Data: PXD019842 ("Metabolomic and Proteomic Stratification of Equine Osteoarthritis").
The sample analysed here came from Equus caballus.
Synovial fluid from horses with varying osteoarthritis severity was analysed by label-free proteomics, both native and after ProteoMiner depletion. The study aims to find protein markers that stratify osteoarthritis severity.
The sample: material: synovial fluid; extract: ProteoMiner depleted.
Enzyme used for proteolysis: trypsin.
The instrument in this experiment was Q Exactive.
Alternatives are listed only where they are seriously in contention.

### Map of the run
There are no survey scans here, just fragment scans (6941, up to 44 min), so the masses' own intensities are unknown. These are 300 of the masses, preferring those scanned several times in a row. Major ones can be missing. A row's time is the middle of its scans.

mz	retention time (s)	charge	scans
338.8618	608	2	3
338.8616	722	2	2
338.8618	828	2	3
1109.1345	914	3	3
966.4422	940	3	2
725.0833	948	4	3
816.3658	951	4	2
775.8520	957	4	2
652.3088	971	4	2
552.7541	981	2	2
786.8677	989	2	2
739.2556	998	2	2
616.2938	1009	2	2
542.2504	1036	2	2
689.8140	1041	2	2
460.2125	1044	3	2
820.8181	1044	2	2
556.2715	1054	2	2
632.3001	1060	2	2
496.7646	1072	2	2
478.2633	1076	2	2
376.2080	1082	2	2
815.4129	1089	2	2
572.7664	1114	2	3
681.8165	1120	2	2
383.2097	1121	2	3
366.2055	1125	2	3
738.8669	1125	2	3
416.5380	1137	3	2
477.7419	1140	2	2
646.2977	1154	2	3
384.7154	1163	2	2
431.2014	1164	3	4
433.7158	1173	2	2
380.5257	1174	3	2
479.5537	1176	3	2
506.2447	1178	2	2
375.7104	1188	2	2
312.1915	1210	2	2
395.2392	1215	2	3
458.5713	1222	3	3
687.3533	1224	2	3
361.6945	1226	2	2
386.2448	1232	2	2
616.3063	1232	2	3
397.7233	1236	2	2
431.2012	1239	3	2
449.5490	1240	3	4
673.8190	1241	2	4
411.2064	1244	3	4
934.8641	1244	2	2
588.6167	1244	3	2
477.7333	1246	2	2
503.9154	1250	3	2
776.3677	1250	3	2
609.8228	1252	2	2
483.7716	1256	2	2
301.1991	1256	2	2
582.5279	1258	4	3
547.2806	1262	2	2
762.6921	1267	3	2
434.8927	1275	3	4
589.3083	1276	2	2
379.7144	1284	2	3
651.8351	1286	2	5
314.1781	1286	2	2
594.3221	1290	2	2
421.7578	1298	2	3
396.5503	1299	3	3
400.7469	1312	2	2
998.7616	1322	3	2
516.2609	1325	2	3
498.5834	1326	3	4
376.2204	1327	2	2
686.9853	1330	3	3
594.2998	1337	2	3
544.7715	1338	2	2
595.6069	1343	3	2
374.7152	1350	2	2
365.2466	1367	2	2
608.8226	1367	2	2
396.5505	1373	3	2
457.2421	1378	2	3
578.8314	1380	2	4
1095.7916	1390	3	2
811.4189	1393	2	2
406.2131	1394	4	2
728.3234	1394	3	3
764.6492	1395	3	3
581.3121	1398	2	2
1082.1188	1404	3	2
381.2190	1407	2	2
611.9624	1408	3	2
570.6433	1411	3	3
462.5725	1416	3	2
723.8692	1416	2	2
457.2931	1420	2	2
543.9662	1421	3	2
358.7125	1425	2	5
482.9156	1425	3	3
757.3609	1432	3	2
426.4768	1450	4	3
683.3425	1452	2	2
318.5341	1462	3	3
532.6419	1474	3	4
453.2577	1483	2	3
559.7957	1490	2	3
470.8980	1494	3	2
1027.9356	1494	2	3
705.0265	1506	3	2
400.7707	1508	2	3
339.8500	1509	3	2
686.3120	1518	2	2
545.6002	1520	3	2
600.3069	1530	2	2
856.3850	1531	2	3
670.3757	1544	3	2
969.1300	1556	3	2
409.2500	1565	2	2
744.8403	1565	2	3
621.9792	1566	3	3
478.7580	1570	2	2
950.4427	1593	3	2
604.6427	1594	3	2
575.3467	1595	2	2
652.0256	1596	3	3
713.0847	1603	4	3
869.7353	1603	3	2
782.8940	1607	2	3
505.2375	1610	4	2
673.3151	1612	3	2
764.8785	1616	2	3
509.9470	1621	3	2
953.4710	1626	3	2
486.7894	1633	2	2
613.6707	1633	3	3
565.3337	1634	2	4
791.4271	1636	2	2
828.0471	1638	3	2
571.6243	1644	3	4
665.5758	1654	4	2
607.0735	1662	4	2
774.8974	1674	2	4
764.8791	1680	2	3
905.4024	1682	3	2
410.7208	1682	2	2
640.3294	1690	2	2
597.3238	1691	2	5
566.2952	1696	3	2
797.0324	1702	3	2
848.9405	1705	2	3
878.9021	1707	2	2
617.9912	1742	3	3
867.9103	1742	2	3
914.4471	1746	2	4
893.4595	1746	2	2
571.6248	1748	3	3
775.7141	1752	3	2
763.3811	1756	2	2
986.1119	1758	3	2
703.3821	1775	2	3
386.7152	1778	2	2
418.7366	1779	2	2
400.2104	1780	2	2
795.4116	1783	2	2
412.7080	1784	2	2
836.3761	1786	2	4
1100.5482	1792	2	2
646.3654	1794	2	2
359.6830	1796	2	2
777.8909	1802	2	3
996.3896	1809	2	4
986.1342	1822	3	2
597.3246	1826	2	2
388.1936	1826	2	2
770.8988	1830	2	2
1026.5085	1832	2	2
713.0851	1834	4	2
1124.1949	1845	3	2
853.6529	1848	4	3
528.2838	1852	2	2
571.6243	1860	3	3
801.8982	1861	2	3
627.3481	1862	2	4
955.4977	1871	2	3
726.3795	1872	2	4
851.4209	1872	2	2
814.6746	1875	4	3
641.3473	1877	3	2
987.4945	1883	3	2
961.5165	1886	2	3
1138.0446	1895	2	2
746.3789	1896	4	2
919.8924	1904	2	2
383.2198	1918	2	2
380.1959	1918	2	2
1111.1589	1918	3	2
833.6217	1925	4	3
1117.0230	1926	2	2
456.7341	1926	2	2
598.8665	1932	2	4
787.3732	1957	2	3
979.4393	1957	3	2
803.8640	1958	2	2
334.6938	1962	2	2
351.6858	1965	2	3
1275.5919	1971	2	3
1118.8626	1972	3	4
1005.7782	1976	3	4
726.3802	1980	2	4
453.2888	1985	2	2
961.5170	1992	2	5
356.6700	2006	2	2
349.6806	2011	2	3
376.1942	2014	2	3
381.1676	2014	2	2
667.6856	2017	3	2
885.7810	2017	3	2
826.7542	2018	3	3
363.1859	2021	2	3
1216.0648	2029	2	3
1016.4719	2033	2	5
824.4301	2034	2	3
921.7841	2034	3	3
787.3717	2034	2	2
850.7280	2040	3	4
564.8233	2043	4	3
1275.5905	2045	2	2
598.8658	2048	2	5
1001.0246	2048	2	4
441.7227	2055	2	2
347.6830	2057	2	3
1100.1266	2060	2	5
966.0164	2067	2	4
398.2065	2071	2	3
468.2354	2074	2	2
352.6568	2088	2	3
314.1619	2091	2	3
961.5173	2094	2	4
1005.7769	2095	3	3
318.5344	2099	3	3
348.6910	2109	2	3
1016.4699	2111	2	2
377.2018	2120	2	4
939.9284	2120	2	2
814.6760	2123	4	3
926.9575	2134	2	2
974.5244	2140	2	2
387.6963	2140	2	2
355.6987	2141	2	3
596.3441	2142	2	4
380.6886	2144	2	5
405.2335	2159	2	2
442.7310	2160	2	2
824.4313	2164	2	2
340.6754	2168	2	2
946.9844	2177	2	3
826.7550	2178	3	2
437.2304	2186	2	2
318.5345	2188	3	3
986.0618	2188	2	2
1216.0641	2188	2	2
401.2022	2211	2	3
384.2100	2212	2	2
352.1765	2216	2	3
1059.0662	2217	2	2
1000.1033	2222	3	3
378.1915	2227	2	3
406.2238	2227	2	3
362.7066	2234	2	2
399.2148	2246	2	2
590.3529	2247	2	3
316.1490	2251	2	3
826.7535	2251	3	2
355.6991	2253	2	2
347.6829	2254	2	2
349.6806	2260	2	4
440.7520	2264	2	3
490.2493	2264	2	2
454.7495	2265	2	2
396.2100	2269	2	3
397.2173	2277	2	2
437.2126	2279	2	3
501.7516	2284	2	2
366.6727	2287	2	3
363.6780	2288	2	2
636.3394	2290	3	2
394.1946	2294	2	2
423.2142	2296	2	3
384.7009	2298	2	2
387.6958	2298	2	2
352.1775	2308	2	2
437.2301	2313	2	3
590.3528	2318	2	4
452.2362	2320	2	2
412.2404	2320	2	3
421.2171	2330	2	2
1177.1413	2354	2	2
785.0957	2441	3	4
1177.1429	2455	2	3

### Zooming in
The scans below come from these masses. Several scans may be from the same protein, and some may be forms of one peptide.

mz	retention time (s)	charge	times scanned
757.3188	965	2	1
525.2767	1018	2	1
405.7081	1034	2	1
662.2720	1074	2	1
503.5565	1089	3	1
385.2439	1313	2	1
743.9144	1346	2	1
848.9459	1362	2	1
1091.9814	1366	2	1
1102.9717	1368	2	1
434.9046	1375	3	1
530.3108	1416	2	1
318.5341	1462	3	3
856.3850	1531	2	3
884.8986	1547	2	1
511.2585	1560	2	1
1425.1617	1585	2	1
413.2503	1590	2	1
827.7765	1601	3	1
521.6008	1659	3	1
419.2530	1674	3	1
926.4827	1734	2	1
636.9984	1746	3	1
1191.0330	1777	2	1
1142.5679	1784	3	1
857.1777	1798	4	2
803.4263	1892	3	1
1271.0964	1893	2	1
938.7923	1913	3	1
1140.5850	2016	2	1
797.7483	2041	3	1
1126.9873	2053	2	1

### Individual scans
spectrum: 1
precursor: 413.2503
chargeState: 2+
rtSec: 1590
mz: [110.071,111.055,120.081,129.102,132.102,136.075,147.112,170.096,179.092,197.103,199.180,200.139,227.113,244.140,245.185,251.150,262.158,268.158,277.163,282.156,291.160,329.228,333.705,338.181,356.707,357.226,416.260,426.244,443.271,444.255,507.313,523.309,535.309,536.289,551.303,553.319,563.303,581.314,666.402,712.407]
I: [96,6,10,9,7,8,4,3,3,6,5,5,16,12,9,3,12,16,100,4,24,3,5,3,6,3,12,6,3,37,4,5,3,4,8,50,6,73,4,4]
Proposed peptides: {"SRLSHLI": "95%"}
Protein: Vitamin D-binding protein (GC, F6T0P6)
Fragment matches: y1 at 132.10, y2 at 245.19, b2 at 244.14, b3 at 357.23, b4 at 444.26, b5 at 581.31, b5^2 at 291.16, b2-17 at 227.11, b4-18 at 426.24, b5-18 at 563.30, b5-18^2 at 282.16, a3 at 329.23, a4 at 416.26, a5 at 553.32, internal HL at 251.15, internal LSH at 338.18, imm H at 110.07

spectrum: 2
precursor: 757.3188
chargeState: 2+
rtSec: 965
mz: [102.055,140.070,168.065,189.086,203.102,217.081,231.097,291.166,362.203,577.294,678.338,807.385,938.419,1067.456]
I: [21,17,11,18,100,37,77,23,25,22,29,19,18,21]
Proposed peptides: {"TESEEMETSQAGSK": "99%"}
Protein: Heat shock 70 kDa protein 4 (HSPA4, F6YZJ4)
Fragment matches: y3 at 291.17, y4 at 362.20, y6 at 577.29, y7 at 678.34, y8 at 807.39, y9 at 938.42, y10 at 1067.46, b2 at 231.10, a2 at 203.10, internal TS at 189.09, internal ES at 217.08, imm E at 102.06

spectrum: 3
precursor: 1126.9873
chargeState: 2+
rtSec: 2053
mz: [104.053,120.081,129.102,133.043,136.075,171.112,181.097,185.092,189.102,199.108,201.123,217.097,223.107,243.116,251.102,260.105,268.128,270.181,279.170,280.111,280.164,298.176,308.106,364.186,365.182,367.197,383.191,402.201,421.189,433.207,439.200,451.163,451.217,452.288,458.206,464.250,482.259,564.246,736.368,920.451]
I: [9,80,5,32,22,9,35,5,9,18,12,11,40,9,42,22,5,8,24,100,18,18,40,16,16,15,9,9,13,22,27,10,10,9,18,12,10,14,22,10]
Proposed peptides: {"SYLSMVGSC[+57.0215]C[+57.0215]TSPSPTVC[+57.0215]FL": "90%"}
Protein: Vitamin D-binding protein (GC, F6T0P6)
Fragment matches: y2 at 279.17, y3 at 439.20, y6 at 736.37, y8 at 920.45, b2 at 251.10, b3 at 364.19, b4 at 451.22, y3-18 at 421.19, b4-18 at 433.21, b5-18 at 564.25, a2 at 223.11, internal PT-28 at 171.11, internal PT-18 at 181.10, internal SP at 185.09, internal PT at 199.11, internal LS at 201.12, internal VC[+57.0215] at 260.11, internal C[+57.0215]F-28 at 280.11, internal PTV-18 at 280.16, internal PTV at 298.18, internal C[+57.0215]F at 308.11, internal PSPT at 383.19, internal PTVC[+57.0215] at 458.21, internal PSPTV at 482.26, imm M at 104.05, imm F at 120.08, imm C(cam) at 133.04, imm Y at 136.08

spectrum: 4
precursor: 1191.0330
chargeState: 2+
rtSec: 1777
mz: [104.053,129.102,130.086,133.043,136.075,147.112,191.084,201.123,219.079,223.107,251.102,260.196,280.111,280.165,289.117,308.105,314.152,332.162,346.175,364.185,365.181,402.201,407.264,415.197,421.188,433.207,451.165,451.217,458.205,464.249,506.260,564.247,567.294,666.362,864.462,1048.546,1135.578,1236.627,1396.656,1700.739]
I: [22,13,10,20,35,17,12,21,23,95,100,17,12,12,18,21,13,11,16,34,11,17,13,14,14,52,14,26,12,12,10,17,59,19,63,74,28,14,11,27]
Compared with scan 3, the neutral mass is about 128.09 Da heavier. The peaks in common include scan 3's b2, b3 and b4. Shifted by that mass: scan 3's y2 to 407.26 (y3 here), y3 to 567.29 (y4 here), y6 to 864.46 (y7 here), y8 to 1048.55 (y9 here).
Proposed peptides: {"SYLSMVGSC[+57.0215]C[+57.0215]TSPSPTVC[+57.0215]FLK": "99%"}
Protein: Vitamin D-binding protein (GC, F6T0P6)
Fragment matches: y1 at 147.11, y2 at 260.20, y3 at 407.26, y4 at 567.29, y5 at 666.36, y7 at 864.46, y9 at 1048.55, y10 at 1135.58, y11 at 1236.63, y12 at 1396.66, y15 at 1700.74, b2 at 251.10, b3 at 364.19, b4 at 451.22, y1-18 at 129.10, y1-17 at 130.09, b3-18 at 346.18, b4-18 at 433.21, b5-18 at 564.25, a2 at 223.11, internal SM-28 at 191.08, internal LS at 201.12, internal SM at 219.08, internal C[+57.0215]F-28 at 280.11, internal C[+57.0215]F at 308.11, internal LSM-18 at 314.15, internal LSM at 332.16, internal C[+57.0215]FL at 421.19, internal PTVC[+57.0215] at 458.21, imm M at 104.05, imm C(cam) at 133.04, imm Y at 136.08

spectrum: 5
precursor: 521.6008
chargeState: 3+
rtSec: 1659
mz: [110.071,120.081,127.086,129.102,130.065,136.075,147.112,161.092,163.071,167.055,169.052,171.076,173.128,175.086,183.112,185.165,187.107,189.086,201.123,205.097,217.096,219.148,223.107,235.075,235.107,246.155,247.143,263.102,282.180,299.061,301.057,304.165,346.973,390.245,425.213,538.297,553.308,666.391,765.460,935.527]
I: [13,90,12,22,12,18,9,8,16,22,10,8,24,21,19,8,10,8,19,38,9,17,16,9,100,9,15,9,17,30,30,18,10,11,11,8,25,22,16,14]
Proposed peptides: {"DFTSLSM[+15.9949]VLYSRK": "95%"}
Protein: Vitamin D-binding protein (GC, F6T0P6)
Fragment matches: y1 at 147.11, y3 at 390.25, y4 at 553.31, y5 at 666.39, y6 at 765.46, b2 at 263.10, y1-18 at 129.10, y8-64 at 935.53, a2 at 235.11, imm F at 120.08, imm Y at 136.08

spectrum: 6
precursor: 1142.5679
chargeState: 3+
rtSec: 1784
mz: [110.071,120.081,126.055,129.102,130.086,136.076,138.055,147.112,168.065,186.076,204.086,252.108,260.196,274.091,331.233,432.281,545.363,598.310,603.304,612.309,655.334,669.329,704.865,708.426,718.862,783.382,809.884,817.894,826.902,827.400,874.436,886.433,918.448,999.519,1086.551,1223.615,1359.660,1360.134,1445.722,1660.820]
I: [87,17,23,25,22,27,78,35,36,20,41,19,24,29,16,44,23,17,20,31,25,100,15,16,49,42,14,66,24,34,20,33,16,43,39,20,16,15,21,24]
Proposed peptides: {"SVRNSVNELSHNVESISQSSSSNFQYITALK": "99%"}
Protein: Fibrinogen beta chain (FGB, F6PH38)
Fragment matches: y1 at 147.11, y2 at 260.20, y3 at 331.23, y4 at 432.28, y5 at 545.36, y6 at 708.43, y13 at 1445.72, y15 at 1660.82, b8 at 886.43, b9 at 999.52, b10 at 1086.55, b11 at 1223.62, b11^2 at 612.31, b12^2 at 669.33, b13^2 at 718.86, b14^2 at 783.38, b15^2 at 826.90, y1-18 at 129.10, y1-17 at 130.09, b11-18^2 at 603.30, b15-18^2 at 817.89, b16-18^2 at 874.44, b17-17^2 at 918.45, internal HN at 252.11, imm H at 110.07, imm F at 120.08, imm Y at 136.08, b15^2 isotope at 827.40

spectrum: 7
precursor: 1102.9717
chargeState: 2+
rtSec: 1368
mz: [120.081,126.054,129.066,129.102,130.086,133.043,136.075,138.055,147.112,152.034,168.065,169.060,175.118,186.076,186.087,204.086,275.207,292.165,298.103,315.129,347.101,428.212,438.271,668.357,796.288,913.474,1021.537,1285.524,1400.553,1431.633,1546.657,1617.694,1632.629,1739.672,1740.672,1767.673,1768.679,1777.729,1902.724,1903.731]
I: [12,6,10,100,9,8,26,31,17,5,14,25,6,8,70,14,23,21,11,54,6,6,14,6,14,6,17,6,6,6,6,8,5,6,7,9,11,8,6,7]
Proposed peptides: {"GQELC[+57.0215]ADYSENTFTEYKK with a sodium ion in place of a proton (+21.982 Da) (unlocalised)": "90%"}
Protein: Vitamin D-binding protein (GC, F6T0P6)
Fragment matches: y1 at 147.11, y2 at 275.21, y3 at 438.27, y5 at 668.36, y11 at 1431.63, y12 at 1546.66, y13 at 1617.69, y14 at 1777.73, b2 at 186.09, b3 at 315.13, b4 at 428.21, b15 at 1767.67, y1-18 at 129.10, y1-17 at 130.09, b2-17 at 169.06, b3-17 at 298.10, a15 at 1739.67, internal YK at 292.17, internal C[+57.0215]AD at 347.10, imm F at 120.08, imm C(cam) at 133.04, imm Y at 136.08, a15 isotope at 1740.67, b15 isotope at 1768.68

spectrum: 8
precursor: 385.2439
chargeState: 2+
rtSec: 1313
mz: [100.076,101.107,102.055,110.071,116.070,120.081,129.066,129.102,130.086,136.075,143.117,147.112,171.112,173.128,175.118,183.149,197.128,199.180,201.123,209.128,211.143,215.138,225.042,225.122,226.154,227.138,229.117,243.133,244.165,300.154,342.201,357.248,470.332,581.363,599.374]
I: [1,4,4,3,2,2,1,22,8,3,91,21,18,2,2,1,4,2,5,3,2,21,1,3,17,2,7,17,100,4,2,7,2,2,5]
Proposed peptides: {"AVEIIPK": "99%"}
Protein: Gelsolin (GSN, Q28372)
Fragment matches: y1 at 147.11, y2 at 244.17, y3 at 357.25, y4 at 470.33, y5 at 599.37, b2 at 171.11, b3 at 300.15, y1-18 at 129.10, y1-17 at 130.09, y2-18 at 226.15, y2-17 at 227.14, y5-18 at 581.36, a2 at 143.12, internal IP-28 at 183.15, internal VE-28 at 201.12, internal IP at 211.14, internal EI-28 at 215.14, internal EI-18 at 225.12, internal VE at 229.12, internal EI at 243.13, internal VEI at 342.20, imm K at 101.11, imm E at 102.06

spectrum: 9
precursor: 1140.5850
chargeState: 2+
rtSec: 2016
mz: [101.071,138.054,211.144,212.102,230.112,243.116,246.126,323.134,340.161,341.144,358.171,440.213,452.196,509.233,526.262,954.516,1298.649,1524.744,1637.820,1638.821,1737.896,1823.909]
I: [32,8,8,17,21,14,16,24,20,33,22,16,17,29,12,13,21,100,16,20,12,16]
Proposed peptides: {"QTQVSVLPEGGETPLFRQFF": "90%"}
Protein: Gelsolin (GSN, Q28372)
Fragment matches: y7 at 954.52, y11 at 1298.65, y13 at 1524.74, y14 at 1637.82, y16 at 1823.91, b2 at 230.11, b3 at 358.17, b2-18 at 212.10, b3-18 at 340.16, b3-17 at 341.14, b4-17 at 440.21, b5-18 at 526.26, a1 at 101.07, internal LP at 211.14, y14 isotope at 1638.82

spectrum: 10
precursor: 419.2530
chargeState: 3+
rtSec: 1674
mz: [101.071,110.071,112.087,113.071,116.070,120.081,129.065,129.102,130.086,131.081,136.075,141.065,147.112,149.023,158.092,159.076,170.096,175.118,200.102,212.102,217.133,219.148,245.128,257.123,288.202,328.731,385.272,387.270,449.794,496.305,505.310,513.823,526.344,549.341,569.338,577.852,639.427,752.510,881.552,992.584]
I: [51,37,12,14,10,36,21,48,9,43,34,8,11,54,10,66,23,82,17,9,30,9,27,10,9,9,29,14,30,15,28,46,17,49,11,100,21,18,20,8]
Proposed peptides: {"TGAQELLRVLR": "99%"}
Protein: Gelsolin (GSN, Q28372)
Fragment matches: y1 at 175.12, y2 at 288.20, y3 at 387.27, y5^2 at 328.73, y6^2 at 385.27, y7^2 at 449.79, y8^2 at 513.82, y9^2 at 549.34, y10^2 at 577.85, b2 at 159.08, y1-17 at 158.09, y4-17 at 526.34, y5-17 at 639.43, y6-17 at 752.51, y7-17 at 881.55, y8-17^2 at 505.31, y10-17^2 at 569.34, b2-18 at 141.07, b3-18 at 212.10, a2 at 131.08, internal GA at 129.07, internal AQ at 200.10, internal GAQ at 257.12, imm Q at 101.07, imm R-17 at 112.09

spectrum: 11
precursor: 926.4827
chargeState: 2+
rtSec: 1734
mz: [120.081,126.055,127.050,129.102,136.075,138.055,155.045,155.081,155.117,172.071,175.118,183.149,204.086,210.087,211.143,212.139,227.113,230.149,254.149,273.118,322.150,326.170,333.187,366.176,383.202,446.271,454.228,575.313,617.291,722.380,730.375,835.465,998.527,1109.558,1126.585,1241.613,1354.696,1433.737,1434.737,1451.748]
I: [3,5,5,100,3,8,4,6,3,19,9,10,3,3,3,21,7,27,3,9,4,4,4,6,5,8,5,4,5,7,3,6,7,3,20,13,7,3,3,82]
Proposed peptides: {"GNTKPIDQYIFELSAR": "99%"}
Protein: Vitamin D-binding protein (GC, F6T0P6)
Fragment matches: y1 at 175.12, y3 at 333.19, y4 at 446.27, y5 at 575.31, y6 at 722.38, y7 at 835.47, y8 at 998.53, y9 at 1126.59, y10 at 1241.61, y11 at 1354.70, y12 at 1451.75, b2 at 172.07, b3 at 273.12, y9-17 at 1109.56, y12-18 at 1433.74, b2-17 at 155.05, b4-18 at 383.20, internal PI-28 at 183.15, internal PI at 211.14, internal TK-18 at 212.14, internal TK at 230.15, internal PID at 326.17, internal PIDQ at 454.23, internal PIDQY at 617.29, internal PIDQYI at 730.38, imm F at 120.08, imm Y at 136.08, y12-18 isotope at 1434.74

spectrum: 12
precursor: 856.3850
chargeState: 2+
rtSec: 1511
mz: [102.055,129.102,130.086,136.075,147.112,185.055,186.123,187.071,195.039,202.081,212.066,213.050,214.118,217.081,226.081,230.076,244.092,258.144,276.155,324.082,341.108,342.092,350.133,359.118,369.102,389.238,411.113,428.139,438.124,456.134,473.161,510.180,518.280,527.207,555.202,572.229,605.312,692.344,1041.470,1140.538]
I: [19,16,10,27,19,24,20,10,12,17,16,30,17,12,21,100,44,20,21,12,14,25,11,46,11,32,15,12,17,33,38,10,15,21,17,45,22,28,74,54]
Proposed peptides: {"DNENVVGEYSSELEK": "99%"}
Protein: Fibrinogen beta chain (FGB, F6PH38)
Fragment matches: y1 at 147.11, y2 at 276.16, y3 at 389.24, y4 at 518.28, y5 at 605.31, y6 at 692.34, y9 at 1041.47, y10 at 1140.54, b2 at 230.08, b3 at 359.12, b4 at 473.16, b5 at 572.23, y1-18 at 129.10, y1-17 at 130.09, y2-18 at 258.14, b2-18 at 212.07, b2-17 at 213.05, b3-18 at 341.11, b3-17 at 342.09, b4-17 at 456.13, b5-17 at 555.20, a2 at 202.08, internal NV-28 at 186.12, internal GE at 187.07, internal NV at 214.12, internal SE at 217.08, internal NE-18 at 226.08, internal NE at 244.09, internal GEY at 350.13, imm E at 102.06, imm Y at 136.08

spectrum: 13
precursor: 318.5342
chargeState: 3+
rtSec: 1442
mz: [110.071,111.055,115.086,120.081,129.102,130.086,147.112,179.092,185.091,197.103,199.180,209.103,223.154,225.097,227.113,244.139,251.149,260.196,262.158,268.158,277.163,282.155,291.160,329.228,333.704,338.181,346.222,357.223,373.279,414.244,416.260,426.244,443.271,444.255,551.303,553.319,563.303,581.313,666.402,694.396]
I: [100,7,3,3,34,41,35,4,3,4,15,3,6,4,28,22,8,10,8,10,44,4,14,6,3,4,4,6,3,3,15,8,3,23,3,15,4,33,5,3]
Relative to scan 1, this peptide measures about 128.09 Da heavier. Shared peaks include that scan's b2, b3, b4, b5 and b5^2. Shifted by that mass: scan 1's y1 to 260.20 (y2 here), y2 to 373.28 (y3 here).
Proposed peptides: {"SRLSHLIK": "99%"}
Protein: Vitamin D-binding protein (GC, F6T0P6)
Fragment matches: y1 at 147.11, y2 at 260.20, y3 at 373.28, b2 at 244.14, b3 at 357.22, b4 at 444.26, b5 at 581.31, b5^2 at 291.16, b6 at 694.40, y1-18 at 129.10, y1-17 at 130.09, b2-17 at 227.11, b4-18 at 426.24, b5-18 at 563.30, b5-18^2 at 282.16, a3 at 329.23, a4 at 416.26, a5 at 553.32, a6 at 666.40, internal SH-28 at 197.10, internal HL-28 at 223.15, internal SH at 225.10, internal HL at 251.15, internal LSH at 338.18, imm H at 110.07

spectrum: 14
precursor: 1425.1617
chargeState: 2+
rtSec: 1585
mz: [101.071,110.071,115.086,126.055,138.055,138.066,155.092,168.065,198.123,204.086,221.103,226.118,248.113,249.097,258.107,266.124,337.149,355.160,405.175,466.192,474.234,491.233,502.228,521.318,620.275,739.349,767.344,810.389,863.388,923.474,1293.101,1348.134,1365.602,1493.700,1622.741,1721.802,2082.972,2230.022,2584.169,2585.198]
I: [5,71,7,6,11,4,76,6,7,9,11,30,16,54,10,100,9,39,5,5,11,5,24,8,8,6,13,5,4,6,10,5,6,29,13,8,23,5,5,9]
Proposed peptides: {"HQPQEFPTYVEPTNEEIC[+57.0215]EAFRK": "90%"}
Protein: Vitamin D-binding protein (GC, F6T0P6)
Fragment matches: y4 at 521.32, y6 at 810.39, y7 at 923.47, y12 at 1493.70, y13 at 1622.74, y14 at 1721.80, y17 at 2082.97, y18 at 2230.02, y21 at 2584.17, b2 at 266.12, b4 at 491.23, b5 at 620.28, b6 at 767.34, b2-18 at 248.11, b2-17 at 249.10, a6 at 739.35, internal QP-28 at 198.12, internal QP at 226.12, internal QE at 258.11, internal PQE-18 at 337.15, internal PQE at 355.16, internal QEF at 405.18, internal PQEF at 502.23, imm Q at 101.07, imm H at 110.07

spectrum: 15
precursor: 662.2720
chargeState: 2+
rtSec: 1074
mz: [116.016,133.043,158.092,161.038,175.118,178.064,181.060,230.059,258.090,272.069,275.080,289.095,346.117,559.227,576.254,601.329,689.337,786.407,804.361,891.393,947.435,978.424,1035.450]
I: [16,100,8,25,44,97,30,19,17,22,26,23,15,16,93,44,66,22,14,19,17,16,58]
Proposed peptides: {"C[+57.0215]QGSSDLPC[+57.0215]SGR": "99%"}
Protein: Integrin beta-like protein 1 (ITGBL1, A0A9L0SZM1)
Fragment matches: y1 at 175.12, y5 at 576.25, y6 at 689.34, y7 at 804.36, y8 at 891.39, y9 at 978.42, y10 at 1035.45, b2 at 289.10, b3 at 346.12, y1-17 at 158.09, y5-17 at 559.23, b2-17 at 272.07, a1 at 133.04, internal PC[+57.0215] at 258.09

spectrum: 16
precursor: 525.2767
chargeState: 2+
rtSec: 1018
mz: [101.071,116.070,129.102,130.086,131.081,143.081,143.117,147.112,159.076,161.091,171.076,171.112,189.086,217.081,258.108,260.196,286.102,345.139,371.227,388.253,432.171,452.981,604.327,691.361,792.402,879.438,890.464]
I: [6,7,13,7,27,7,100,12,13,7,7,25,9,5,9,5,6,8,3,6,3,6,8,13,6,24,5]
Proposed peptides: {"AVSTSSEQLK": "99%"}
Protein: Calpastatin (CAST, A0A3Q2LD09)
Fragment matches: y1 at 147.11, y2 at 260.20, y3 at 388.25, y5 at 604.33, y6 at 691.36, y7 at 792.40, y8 at 879.44, b2 at 171.11, y1-18 at 129.10, y1-17 at 130.09, y3-17 at 371.23, a2 at 143.12, internal ST-28 at 161.09, internal ST-18 at 171.08, internal ST at 189.09, internal SE at 217.08, internal EQ at 258.11, internal SEQ at 345.14, internal SSEQ at 432.17, imm Q at 101.07

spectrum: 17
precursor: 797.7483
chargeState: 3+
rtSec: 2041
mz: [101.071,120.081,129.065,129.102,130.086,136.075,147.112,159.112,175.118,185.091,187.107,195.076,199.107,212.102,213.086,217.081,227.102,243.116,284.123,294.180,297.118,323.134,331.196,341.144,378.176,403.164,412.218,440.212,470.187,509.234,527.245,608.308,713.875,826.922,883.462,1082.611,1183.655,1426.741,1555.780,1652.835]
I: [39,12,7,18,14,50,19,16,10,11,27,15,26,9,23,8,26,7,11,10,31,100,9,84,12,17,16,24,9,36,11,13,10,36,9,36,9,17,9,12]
Proposed peptides: {"[-17.0265]-QTQVSVLPEGGETPLFRQFFK": "99%"}
Protein: Gelsolin (GSN, Q28372)
Fragment matches: y1 at 147.11, y2 at 294.18, y8 at 1082.61, y9 at 1183.66, y12 at 1426.74, y12^2 at 713.88, y13 at 1555.78, y14 at 1652.84, y14^2 at 826.92, y15^2 at 883.46, b2 at 213.09, b3 at 341.14, b4 at 440.21, b5 at 527.25, y1-18 at 129.10, y1-17 at 130.09, b2-18 at 195.08, b3-18 at 323.13, b5-18 at 509.23, b6-18 at 608.31, a2 at 185.09, a4 at 412.22, internal VS-28 at 159.11, internal VS at 187.11, internal TP at 199.11, internal PE at 227.10, internal PEG at 284.12, internal PEGGE at 470.19, imm Q at 101.07, imm F at 120.08

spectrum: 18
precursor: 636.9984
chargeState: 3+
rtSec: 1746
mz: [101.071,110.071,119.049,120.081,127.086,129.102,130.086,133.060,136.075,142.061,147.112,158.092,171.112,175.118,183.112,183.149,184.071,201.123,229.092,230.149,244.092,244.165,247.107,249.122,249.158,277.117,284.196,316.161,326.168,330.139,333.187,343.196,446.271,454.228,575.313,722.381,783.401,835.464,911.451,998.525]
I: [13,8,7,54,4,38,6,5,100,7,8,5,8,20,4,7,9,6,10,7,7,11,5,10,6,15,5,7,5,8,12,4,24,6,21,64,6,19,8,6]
Compared with scan 11, this peptide measures about 57.02 Da heavier. Shared peaks include that scan's y1, y3, y4, y5, y6, y7 and y8. Moved by the same mass: that scan's b2 to 229.09, b3 to 330.14.
Proposed peptides: {"[+57.0215]-GNTKPIDQYIFELSAR": "75%"}
Protein: Vitamin D-binding protein (GC, F6T0P6), if the peptide is right
Fragment matches: y1 at 175.12, y3 at 333.19, y4 at 446.27, y5 at 575.31, y6 at 722.38, y7 at 835.46, y8 at 998.53, b2 at 229.09, b3 at 330.14, b7 at 783.40, b8 at 911.45, y1-17 at 158.09, y3-17 at 316.16, internal LS-18 at 183.11, internal LS at 201.12, internal TK at 230.15, internal DQ at 244.09, internal FE-28 at 249.12, internal FE at 277.12, internal PID at 326.17, internal PIDQ at 454.23, imm Q at 101.07, imm F at 120.08, imm Y at 136.08

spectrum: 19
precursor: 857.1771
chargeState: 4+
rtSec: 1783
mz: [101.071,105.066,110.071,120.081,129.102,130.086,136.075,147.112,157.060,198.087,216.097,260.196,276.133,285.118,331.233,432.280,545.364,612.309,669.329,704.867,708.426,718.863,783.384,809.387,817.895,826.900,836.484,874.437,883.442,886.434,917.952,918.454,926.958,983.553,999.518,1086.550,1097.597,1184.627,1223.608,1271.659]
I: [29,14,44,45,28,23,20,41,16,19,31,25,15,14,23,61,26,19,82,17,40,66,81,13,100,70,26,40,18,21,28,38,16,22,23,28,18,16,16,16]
The same neutral mass as scan 6, in a different charge state and at about the same time. The peaks in common include that scan's b14^2, b15^2, y1, y2, y3, y4, y5 and y6.
Proposed peptides: {"SVRNSVNELSHNVESISQSSSSNFQYITALK": "99%"}
Protein: Fibrinogen beta chain (FGB, F6PH38)
Fragment matches: y1 at 147.11, y2 at 260.20, y3 at 331.23, y4 at 432.28, y5 at 545.36, y6 at 708.43, y7 at 836.48, y8 at 983.55, y9 at 1097.60, y10 at 1184.63, y11 at 1271.66, b8 at 886.43, b9 at 999.52, b10 at 1086.55, b11 at 1223.61, b11^2 at 612.31, b12^2 at 669.33, b13^2 at 718.86, b14^2 at 783.38, b15^2 at 826.90, b16^2 at 883.44, b17^2 at 926.96, y1-18 at 129.10, y1-17 at 130.09, b15-18^2 at 817.90, b16-18^2 at 874.44, b17-18^2 at 917.95, internal SQ-18 at 198.09, internal SQ at 216.10, internal FQ at 276.13, imm Q at 101.07, imm H at 110.07, imm F at 120.08, imm Y at 136.08, b17-18^2 isotope at 918.45

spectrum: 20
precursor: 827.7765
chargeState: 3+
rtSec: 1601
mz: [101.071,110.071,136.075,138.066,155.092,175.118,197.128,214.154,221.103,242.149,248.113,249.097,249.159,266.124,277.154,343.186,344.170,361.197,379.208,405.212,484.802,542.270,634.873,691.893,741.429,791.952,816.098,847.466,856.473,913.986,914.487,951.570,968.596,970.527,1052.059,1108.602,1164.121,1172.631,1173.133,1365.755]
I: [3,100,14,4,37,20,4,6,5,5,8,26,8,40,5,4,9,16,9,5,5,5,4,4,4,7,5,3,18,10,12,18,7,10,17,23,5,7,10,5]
Proposed peptides: {"HQLYIDETVNSNVPTNIRVLR": "99%"}
Protein: Fibrinogen beta chain (FGB, F6PH38)
Fragment matches: y1 at 175.12, y8 at 968.60, y8^2 at 484.80, y11^2 at 634.87, y12^2 at 691.89, y13^2 at 741.43, y14^2 at 791.95, y15^2 at 856.47, y16^2 at 913.99, y17^2 at 970.53, y18^2 at 1052.06, y19^2 at 1108.60, y20^2 at 1172.63, b2 at 266.12, b3 at 379.21, b4 at 542.27, y8-17 at 951.57, y12-17 at 1365.76, y15-18^2 at 847.47, y20-17^2 at 1164.12, b2-18 at 248.11, b2-17 at 249.10, b3-18 at 361.20, internal VP at 197.13, internal QL-28 at 214.15, internal QL at 242.15, internal LY-28 at 249.16, internal LY at 277.15, internal QLY at 405.21, imm Q at 101.07, imm H at 110.07, imm Y at 136.08, y16^2 isotope at 914.49, y20^2 isotope at 1173.13

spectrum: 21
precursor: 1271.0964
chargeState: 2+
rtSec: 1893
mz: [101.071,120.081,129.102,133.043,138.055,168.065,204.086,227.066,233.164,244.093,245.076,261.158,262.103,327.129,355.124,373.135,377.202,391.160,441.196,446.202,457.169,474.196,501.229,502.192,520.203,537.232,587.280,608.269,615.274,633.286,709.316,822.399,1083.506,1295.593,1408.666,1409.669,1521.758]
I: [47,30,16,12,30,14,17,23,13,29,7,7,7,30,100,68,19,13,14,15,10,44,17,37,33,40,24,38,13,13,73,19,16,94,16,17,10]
Proposed peptides: {"EDQFLSDGQLLPDNFITAC[+57.0215]TEK": "99%"}
Protein: S-formylglutathione hydrolase (ESD, F6XS05)
Fragment matches: y3 at 377.20, y4 at 537.23, y5 at 608.27, y6 at 709.32, y7 at 822.40, y9 at 1083.51, y11 at 1295.59, y12 at 1408.67, y13 at 1521.76, b2 at 245.08, b3 at 373.14, b4 at 520.20, b5 at 633.29, y1-18 at 129.10, b2-18 at 227.07, b3-18 at 355.12, b4-18 at 502.19, b5-18 at 615.27, internal FL-28 at 233.16, internal DQ at 244.09, internal FL at 261.16, internal PDN at 327.13, internal DQF at 391.16, internal PDNF at 474.20, internal PDNFI at 587.28, imm Q at 101.07, imm F at 120.08, imm C(cam) at 133.04, y12 isotope at 1409.67

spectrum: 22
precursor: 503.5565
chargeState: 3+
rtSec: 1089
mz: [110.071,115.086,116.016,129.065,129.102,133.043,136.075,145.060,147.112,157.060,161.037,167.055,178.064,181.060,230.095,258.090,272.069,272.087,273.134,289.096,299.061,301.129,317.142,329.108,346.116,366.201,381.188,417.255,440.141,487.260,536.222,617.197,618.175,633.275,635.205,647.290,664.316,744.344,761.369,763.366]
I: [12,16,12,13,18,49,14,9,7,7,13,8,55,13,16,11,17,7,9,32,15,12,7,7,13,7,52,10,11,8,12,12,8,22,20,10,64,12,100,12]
Against scan 15, this peptide measures about 185.12 Da heavier. The peaks in common include scan 15's b2 and b3. Moved by the same mass: scan 15's y5 to 761.37 (y7 here).
Proposed peptides: {"C[+57.0215]QGSSDLPC[+57.0215]SGRGK": "99%"}
Protein: Integrin beta-like protein 1 (ITGBL1, A0A9L0SZM1)
Fragment matches: y1 at 147.11, y4 at 417.26, y6 at 664.32, y7 at 761.37, y7^2 at 381.19, b2 at 289.10, b3 at 346.12, b6 at 635.21, y1-18 at 129.10, y5-17 at 487.26, y6-17 at 647.29, y7-17 at 744.34, b2-17 at 272.07, b6-18 at 617.20, b6-17 at 618.18, a1 at 133.04, internal GS at 145.06, internal PC[+57.0215]-28 at 230.10, internal PC[+57.0215] at 258.09

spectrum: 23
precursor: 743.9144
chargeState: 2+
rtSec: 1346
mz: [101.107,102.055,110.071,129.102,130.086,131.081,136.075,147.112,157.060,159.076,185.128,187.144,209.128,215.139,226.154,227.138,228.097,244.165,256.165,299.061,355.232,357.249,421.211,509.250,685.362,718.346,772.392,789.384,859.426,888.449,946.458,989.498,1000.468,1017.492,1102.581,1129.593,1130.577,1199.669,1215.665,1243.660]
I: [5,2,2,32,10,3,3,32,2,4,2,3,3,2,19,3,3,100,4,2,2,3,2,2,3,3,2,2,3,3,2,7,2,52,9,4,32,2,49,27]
Relative to scan 8, this peptide measures about 717.34 Da heavier. Recurring here: scan 8's y1, y2 and y3. Moved by the same mass: that scan's b2 to 888.45 (b10 here), b3 to 1017.49 (b11 here).
Proposed peptides: {"ASSSGATRAVEIIPK": "99%"}
Protein: Gelsolin (GSN, Q28372)
Fragment matches: y1 at 147.11, y2 at 244.17, y3 at 357.25, b2 at 159.08, b8 at 718.35, b9 at 789.38, b10 at 888.45, b11 at 1017.49, b11^2 at 509.25, b12 at 1130.58, b13 at 1243.66, y1-18 at 129.10, y1-17 at 130.09, y2-18 at 226.15, y2-17 at 227.14, b3-18 at 228.10, b11-17 at 1000.47, a2 at 131.08, a11 at 989.50, a12 at 1102.58, a13 at 1215.67, imm K at 101.11, imm E at 102.06

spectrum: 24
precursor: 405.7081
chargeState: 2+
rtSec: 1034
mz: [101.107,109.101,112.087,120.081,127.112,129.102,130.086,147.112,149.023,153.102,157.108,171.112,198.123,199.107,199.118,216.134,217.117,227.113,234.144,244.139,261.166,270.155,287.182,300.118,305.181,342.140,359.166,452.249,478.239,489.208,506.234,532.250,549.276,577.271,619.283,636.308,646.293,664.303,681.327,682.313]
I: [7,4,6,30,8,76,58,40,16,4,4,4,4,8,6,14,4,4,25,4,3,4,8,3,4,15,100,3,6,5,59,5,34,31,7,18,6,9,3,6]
Proposed peptides: {"RSDFASK": "99%"}
Protein: Vitamin D-binding protein (GC, F6T0P6)
Fragment matches: y1 at 147.11, y2 at 234.14, y3 at 305.18, y4 at 452.25, b2 at 244.14, b3 at 359.17, b4 at 506.23, b5 at 577.27, b6 at 664.30, y1-18 at 129.10, y1-17 at 130.09, y2-18 at 216.13, y2-17 at 217.12, b2-17 at 227.11, b3-17 at 342.14, b4-17 at 489.21, b6-18 at 646.29, a4 at 478.24, a5 at 549.28, a6 at 636.31, imm K at 101.11, imm R-17 at 112.09, imm F at 120.08

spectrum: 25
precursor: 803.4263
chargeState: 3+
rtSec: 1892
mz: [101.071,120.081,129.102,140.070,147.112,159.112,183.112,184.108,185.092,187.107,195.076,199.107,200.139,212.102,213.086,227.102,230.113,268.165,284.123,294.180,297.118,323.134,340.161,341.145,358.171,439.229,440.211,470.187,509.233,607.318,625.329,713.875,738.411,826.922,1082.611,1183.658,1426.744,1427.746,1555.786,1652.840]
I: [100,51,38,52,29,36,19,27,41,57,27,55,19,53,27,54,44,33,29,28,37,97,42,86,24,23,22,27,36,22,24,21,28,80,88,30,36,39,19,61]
Against scan 17, the neutral mass is about 17.03 Da heavier. Recurring here: scan 17's y2, y8, y9, y12, y12^2, y13, y14 and y14^2. Shifted by that mass: scan 17's b2 to 230.11, b3 to 358.17.
Proposed peptides: {"QTQVSVLPEGGETPLFRQFFK": "90%"}
Protein: Gelsolin (GSN, Q28372)
Fragment matches: y1 at 147.11, y2 at 294.18, y8 at 1082.61, y9 at 1183.66, y12 at 1426.74, y12^2 at 713.88, y13 at 1555.79, y14 at 1652.84, y14^2 at 826.92, b2 at 230.11, b3 at 358.17, y1-18 at 129.10, b2-18 at 212.10, b2-17 at 213.09, b3-18 at 340.16, b3-17 at 341.15, b4-18 at 439.23, b4-17 at 440.21, b6-18 at 625.33, b7-18 at 738.41, a1 at 101.07, internal VS-28 at 159.11, internal VS at 187.11, internal TP at 199.11, internal PE at 227.10, internal PEG at 284.12, internal PEGGE at 470.19, imm F at 120.08, y12 isotope at 1427.75

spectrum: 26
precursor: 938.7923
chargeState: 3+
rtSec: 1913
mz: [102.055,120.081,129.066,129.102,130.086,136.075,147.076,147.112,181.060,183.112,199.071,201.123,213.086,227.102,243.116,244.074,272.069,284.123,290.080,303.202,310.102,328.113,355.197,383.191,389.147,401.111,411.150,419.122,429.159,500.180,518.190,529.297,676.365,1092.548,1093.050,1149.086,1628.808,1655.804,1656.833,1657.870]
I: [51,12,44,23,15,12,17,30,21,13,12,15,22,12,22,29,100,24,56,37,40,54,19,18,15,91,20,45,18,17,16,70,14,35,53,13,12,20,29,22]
Proposed peptides: {"EC[+57.0215]EVLPDDTVSSLYNRFLFPEGVK": "90%"}
Protein: 10-formyltetrahydrofolate dehydrogenase (ALDH1L1, H9H007)
Fragment matches: y1 at 147.11, y3 at 303.20, y5 at 529.30, y6 at 676.37, y19^2 at 1092.55, y20^2 at 1149.09, b2 at 290.08, b3 at 419.12, b4 at 518.19, y1-18 at 129.10, y1-17 at 130.09, b2-18 at 272.07, b3-18 at 401.11, b4-18 at 500.18, a1 at 102.06, internal TV-18 at 183.11, internal TV at 201.12, internal PD at 213.09, internal PE at 227.10, internal PEG at 284.12, internal PDD at 328.11, internal PEGV at 383.19, internal C[+57.0215]EV at 389.15, internal PDDT at 429.16, imm F at 120.08, imm Y at 136.08, y19^2 isotope at 1093.05

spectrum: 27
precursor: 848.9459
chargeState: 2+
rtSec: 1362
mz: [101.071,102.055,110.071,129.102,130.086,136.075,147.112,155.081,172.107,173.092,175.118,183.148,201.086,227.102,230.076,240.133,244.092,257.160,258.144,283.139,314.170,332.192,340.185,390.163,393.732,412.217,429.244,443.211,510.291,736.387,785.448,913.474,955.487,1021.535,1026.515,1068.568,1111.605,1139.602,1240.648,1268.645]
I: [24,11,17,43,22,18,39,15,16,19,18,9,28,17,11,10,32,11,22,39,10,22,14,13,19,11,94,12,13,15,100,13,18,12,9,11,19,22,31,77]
Proposed peptides: {"AELEIQRDALEPGQK": "99%"}
Protein: Adenine phosphoribosyltransferase (APRT, F6RHD5)
Fragment matches: y1 at 147.11, y3 at 332.19, y4 at 429.24, b2 at 201.09, b3 at 314.17, b4 at 443.21, b8 at 955.49, b9 at 1026.52, b10 at 1139.60, b11 at 1268.65, y1-18 at 129.10, y1-17 at 130.09, y2-18 at 257.16, y2-17 at 258.14, y4-17 at 412.22, a2 at 173.09, a10 at 1111.61, a11 at 1240.65, internal PG at 155.08, internal EP at 227.10, internal PGQ at 283.14, internal LEP at 340.19, imm Q at 101.07, imm E at 102.06

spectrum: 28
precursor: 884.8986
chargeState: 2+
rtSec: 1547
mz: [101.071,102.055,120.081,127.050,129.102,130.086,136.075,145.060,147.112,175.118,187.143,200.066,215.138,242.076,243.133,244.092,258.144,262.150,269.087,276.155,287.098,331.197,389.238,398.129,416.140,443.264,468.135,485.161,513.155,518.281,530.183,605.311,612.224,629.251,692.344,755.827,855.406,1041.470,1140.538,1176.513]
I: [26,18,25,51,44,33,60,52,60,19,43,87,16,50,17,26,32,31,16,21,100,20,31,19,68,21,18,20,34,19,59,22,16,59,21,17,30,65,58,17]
Against scan 12, this peptide measures about 57.03 Da heavier. Shared peaks include scan 12's y1, y2, y3, y4, y5, y6, y9 and y10. Moved by the same mass: that scan's b2 to 287.10, b3 to 416.14, b4 to 530.18, b5 to 629.25.
Proposed peptides: {"[+57.0215]-DNENVVGEYSSELEK": "50%", "D[+57.0215]NENVVGEYSSELEK": "15%"}
Too few site-determining ions to place the modification firmly.
Protein: Fibrinogen beta chain (FGB, F6PH38), if the peptide is right
Fragment matches for the first candidate: y1 at 147.11, y2 at 276.16, y3 at 389.24, y4 at 518.28, y5 at 605.31, y6 at 692.34, y7 at 855.41, y9 at 1041.47, y10 at 1140.54, b2 at 287.10, b3 at 416.14, b4 at 530.18, b5 at 629.25, y1-18 at 129.10, y1-17 at 130.09, y2-18 at 258.14, b2-18 at 269.09, b3-18 at 398.13, b4-17 at 513.16, b5-17 at 612.22, a1 at 145.06, internal EL-28 at 215.14, internal EL at 243.13, internal NE at 244.09, imm E at 102.06, imm Y at 136.08

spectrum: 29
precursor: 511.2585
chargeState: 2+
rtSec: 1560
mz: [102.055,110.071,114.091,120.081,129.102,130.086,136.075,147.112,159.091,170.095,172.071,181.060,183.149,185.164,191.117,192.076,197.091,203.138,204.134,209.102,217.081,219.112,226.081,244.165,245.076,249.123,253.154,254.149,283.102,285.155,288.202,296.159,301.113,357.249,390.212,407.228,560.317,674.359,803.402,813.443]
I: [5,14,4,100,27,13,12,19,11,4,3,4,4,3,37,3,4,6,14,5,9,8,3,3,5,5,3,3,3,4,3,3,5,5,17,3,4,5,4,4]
Proposed peptides: {"AFENGLWGK": "99%"}
Protein: 10-formyltetrahydrofolate dehydrogenase (ALDH1L1, H9H007)
Fragment matches: y1 at 147.11, y2 at 204.13, y3 at 390.21, y5 at 560.32, y6 at 674.36, y7 at 803.40, b2 at 219.11, y1-18 at 129.10, y1-17 at 130.09, a2 at 191.12, internal NG at 172.07, internal ENG-18 at 283.10, internal NGL at 285.16, internal ENG at 301.11, imm E at 102.06, imm F at 120.08, imm W at 159.09

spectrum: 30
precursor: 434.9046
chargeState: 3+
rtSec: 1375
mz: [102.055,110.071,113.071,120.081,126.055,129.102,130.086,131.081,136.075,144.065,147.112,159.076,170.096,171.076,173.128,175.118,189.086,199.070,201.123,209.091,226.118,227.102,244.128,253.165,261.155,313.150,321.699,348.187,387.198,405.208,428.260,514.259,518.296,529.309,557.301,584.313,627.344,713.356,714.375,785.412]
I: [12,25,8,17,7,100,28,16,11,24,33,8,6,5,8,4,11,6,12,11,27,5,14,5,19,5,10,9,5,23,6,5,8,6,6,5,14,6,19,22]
Proposed peptides: {"ASLRELDLGSNK": "99%"}
Protein: Ribonuclease inhibitor (RNH1, A0A3Q2GW51)
Fragment matches: y1 at 147.11, y2 at 261.16, y2^2 at 131.08, y3 at 348.19, y4 at 405.21, y5 at 518.30, b2 at 159.08, b4 at 428.26, b5 at 557.30, b7 at 785.41, y1-18 at 129.10, y1-17 at 130.09, y2-17 at 244.13, y4-18 at 387.20, a5 at 529.31, internal RELD at 514.26, imm E at 102.06

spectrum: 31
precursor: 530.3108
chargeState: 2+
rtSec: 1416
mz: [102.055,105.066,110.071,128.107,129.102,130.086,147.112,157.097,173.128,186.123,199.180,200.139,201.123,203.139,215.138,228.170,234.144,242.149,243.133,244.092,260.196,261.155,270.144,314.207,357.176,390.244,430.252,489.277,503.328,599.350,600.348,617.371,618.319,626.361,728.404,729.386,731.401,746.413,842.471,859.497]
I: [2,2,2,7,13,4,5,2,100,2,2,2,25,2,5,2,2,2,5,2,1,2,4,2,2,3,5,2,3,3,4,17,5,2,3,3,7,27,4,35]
Proposed peptides: {"SILENLRSK": "99%"}
Protein: Fibrinogen beta chain (FGB, F6PH38)
Fragment matches: y1 at 147.11, y2 at 234.14, y3 at 390.24, y4 at 503.33, y5 at 617.37, y6 at 746.41, y7 at 859.50, y7^2 at 430.25, b2 at 201.12, b3 at 314.21, y1-18 at 129.10, y1-17 at 130.09, y5-17 at 600.35, y6-18 at 728.40, y6-17 at 729.39, y7-17 at 842.47, a2 at 173.13, internal LE-28 at 215.14, internal LE at 243.13, internal EN at 244.09, internal LEN at 357.18, imm E at 102.06

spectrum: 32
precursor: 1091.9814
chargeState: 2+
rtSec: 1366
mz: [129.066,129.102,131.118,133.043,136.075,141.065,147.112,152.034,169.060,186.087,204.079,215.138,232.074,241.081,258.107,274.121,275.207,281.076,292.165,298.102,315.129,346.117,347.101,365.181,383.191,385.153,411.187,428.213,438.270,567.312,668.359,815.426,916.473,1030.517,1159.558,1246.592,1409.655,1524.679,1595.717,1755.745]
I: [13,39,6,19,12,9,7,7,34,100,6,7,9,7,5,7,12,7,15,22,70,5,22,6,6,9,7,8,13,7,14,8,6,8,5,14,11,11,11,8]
Against scan 7, the neutral mass is about 21.98 Da lighter. Recurring here: scan 7's b2, b3, b4, y1, y2, y3 and y5. Shifted by that mass: scan 7's y11 to 1409.66, y12 to 1524.68, y13 to 1595.72, y14 to 1755.75.
Proposed peptides: {"GQELC[+57.0215]ADYSENTFTEYKK": "99%"}
Protein: Vitamin D-binding protein (GC, F6T0P6)
Fragment matches: y1 at 147.11, y2 at 275.21, y3 at 438.27, y4 at 567.31, y5 at 668.36, y6 at 815.43, y7 at 916.47, y8 at 1030.52, y9 at 1159.56, y10 at 1246.59, y11 at 1409.66, y12 at 1524.68, y13 at 1595.72, y14 at 1755.75, b2 at 186.09, b3 at 315.13, b4 at 428.21, y1-18 at 129.10, b2-17 at 169.06, b3-17 at 298.10, b4-17 at 411.19, internal C[+57.0215]A-28 at 204.08, internal C[+57.0215]A at 232.07, internal QE at 258.11, internal LC[+57.0215] at 274.12, internal YK at 292.17, internal C[+57.0215]AD at 347.10, imm C(cam) at 133.04, imm Y at 136.08

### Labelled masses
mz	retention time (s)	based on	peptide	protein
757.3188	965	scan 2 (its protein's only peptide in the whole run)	TESEEMETSQAGSK	HSPA4 (rests on one peptide)
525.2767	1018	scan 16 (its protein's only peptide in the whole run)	AVSTSSEQLK	CAST (rests on one peptide)
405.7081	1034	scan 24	RSDFASK	Vitamin D-binding protein (F6T0P6)
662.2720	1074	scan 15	C[+57.0215]QGSSDLPC[+57.0215]SGR	ITGBL1
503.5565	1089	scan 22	C[+57.0215]QGSSDLPC[+57.0215]SGRGK	ITGBL1
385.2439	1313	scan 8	AVEIIPK	GSN
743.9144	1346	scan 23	ASSSGATRAVEIIPK	GSN
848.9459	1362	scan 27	AELEIQRDALEPGQK	APRT
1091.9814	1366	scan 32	GQELC[+57.0215]ADYSENTFTEYKK	Vitamin D-binding protein (F6T0P6)
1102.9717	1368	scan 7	GQELC[+57.0215]ADYSENTFTEYKK + a sodium ion in place of a proton (+21.982 Da) (site open)	Vitamin D-binding protein (F6T0P6)
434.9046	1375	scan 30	ASLRELDLGSNK	RNH1
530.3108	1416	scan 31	SILENLRSK	FGB
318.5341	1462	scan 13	SRLSHLIK	Vitamin D-binding protein (F6T0P6)
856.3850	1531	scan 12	DNENVVGEYSSELEK	FGB
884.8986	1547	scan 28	[+57.0215]-DNENVVGEYSSELEK (uncertain)	FGB, if the peptide is right
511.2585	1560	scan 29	AFENGLWGK	ALDH1L1
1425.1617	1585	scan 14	HQPQEFPTYVEPTNEEIC[+57.0215]EAFRK	Vitamin D-binding protein (F6T0P6)
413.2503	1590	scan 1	SRLSHLI	Vitamin D-binding protein (F6T0P6)
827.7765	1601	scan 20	HQLYIDETVNSNVPTNIRVLR	FGB
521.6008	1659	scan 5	DFTSLSM[+15.9949]VLYSRK	Vitamin D-binding protein (F6T0P6)
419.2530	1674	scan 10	TGAQELLRVLR	GSN
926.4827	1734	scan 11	GNTKPIDQYIFELSAR	Vitamin D-binding protein (F6T0P6)
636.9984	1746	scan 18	[+57.0215]-GNTKPIDQYIFELSAR (uncertain)	Vitamin D-binding protein (F6T0P6), if the peptide is right
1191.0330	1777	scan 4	SYLSMVGSC[+57.0215]C[+57.0215]TSPSPTVC[+57.0215]FLK	Vitamin D-binding protein (F6T0P6)
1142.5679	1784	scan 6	SVRNSVNELSHNVESISQSSSSNFQYITALK	FGB
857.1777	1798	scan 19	SVRNSVNELSHNVESISQSSSSNFQYITALK	FGB
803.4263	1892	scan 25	QTQVSVLPEGGETPLFRQFFK	GSN
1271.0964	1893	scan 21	EDQFLSDGQLLPDNFITAC[+57.0215]TEK	ESD
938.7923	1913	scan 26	EC[+57.0215]EVLPDDTVSSLYNRFLFPEGVK	ALDH1L1
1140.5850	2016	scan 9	QTQVSVLPEGGETPLFRQFF	GSN
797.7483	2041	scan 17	[-17.0265]-QTQVSVLPEGGETPLFRQFFK	GSN
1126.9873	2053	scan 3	SYLSMVGSC[+57.0215]C[+57.0215]TSPSPTVC[+57.0215]FL	Vitamin D-binding protein (F6T0P6)

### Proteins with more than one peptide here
- Scans 1, 3, 4, 5, 7, 11, 13, 14, 24 and 32: 9 peptides of Vitamin D-binding protein (GC, F6T0P6). These scans cover residues 53-65, 142-164, 195-215, 245-252, 352-367, 417-434 and 459-465 of its 488 residues. Scan 18 may belong here too.
- Scans 6, 12, 19, 20 and 31: 4 peptides of Fibrinogen beta chain (FGB, F6PH38). These scans cover residues 126-156 and 168-212 of its 495 residues. Scan 28 may belong here too.
- Scans 8, 9, 10, 17, 23 and 25: 5 peptides of Gelsolin (GSN, Q28372). These scans cover residues 323-343, 519-533 and 565-575 of its 731 residues.
- Scans 15 and 22: 2 peptides of Integrin beta-like protein 1 (ITGBL1, A0A9L0SZM1). These scans cover residues 327-340 of its 494 residues.
- Scans 26 and 29: 2 peptides of 10-formyltetrahydrofolate dehydrogenase (ALDH1L1, H9H007). These scans cover residues 151-174 and 483-491 of its 914 residues.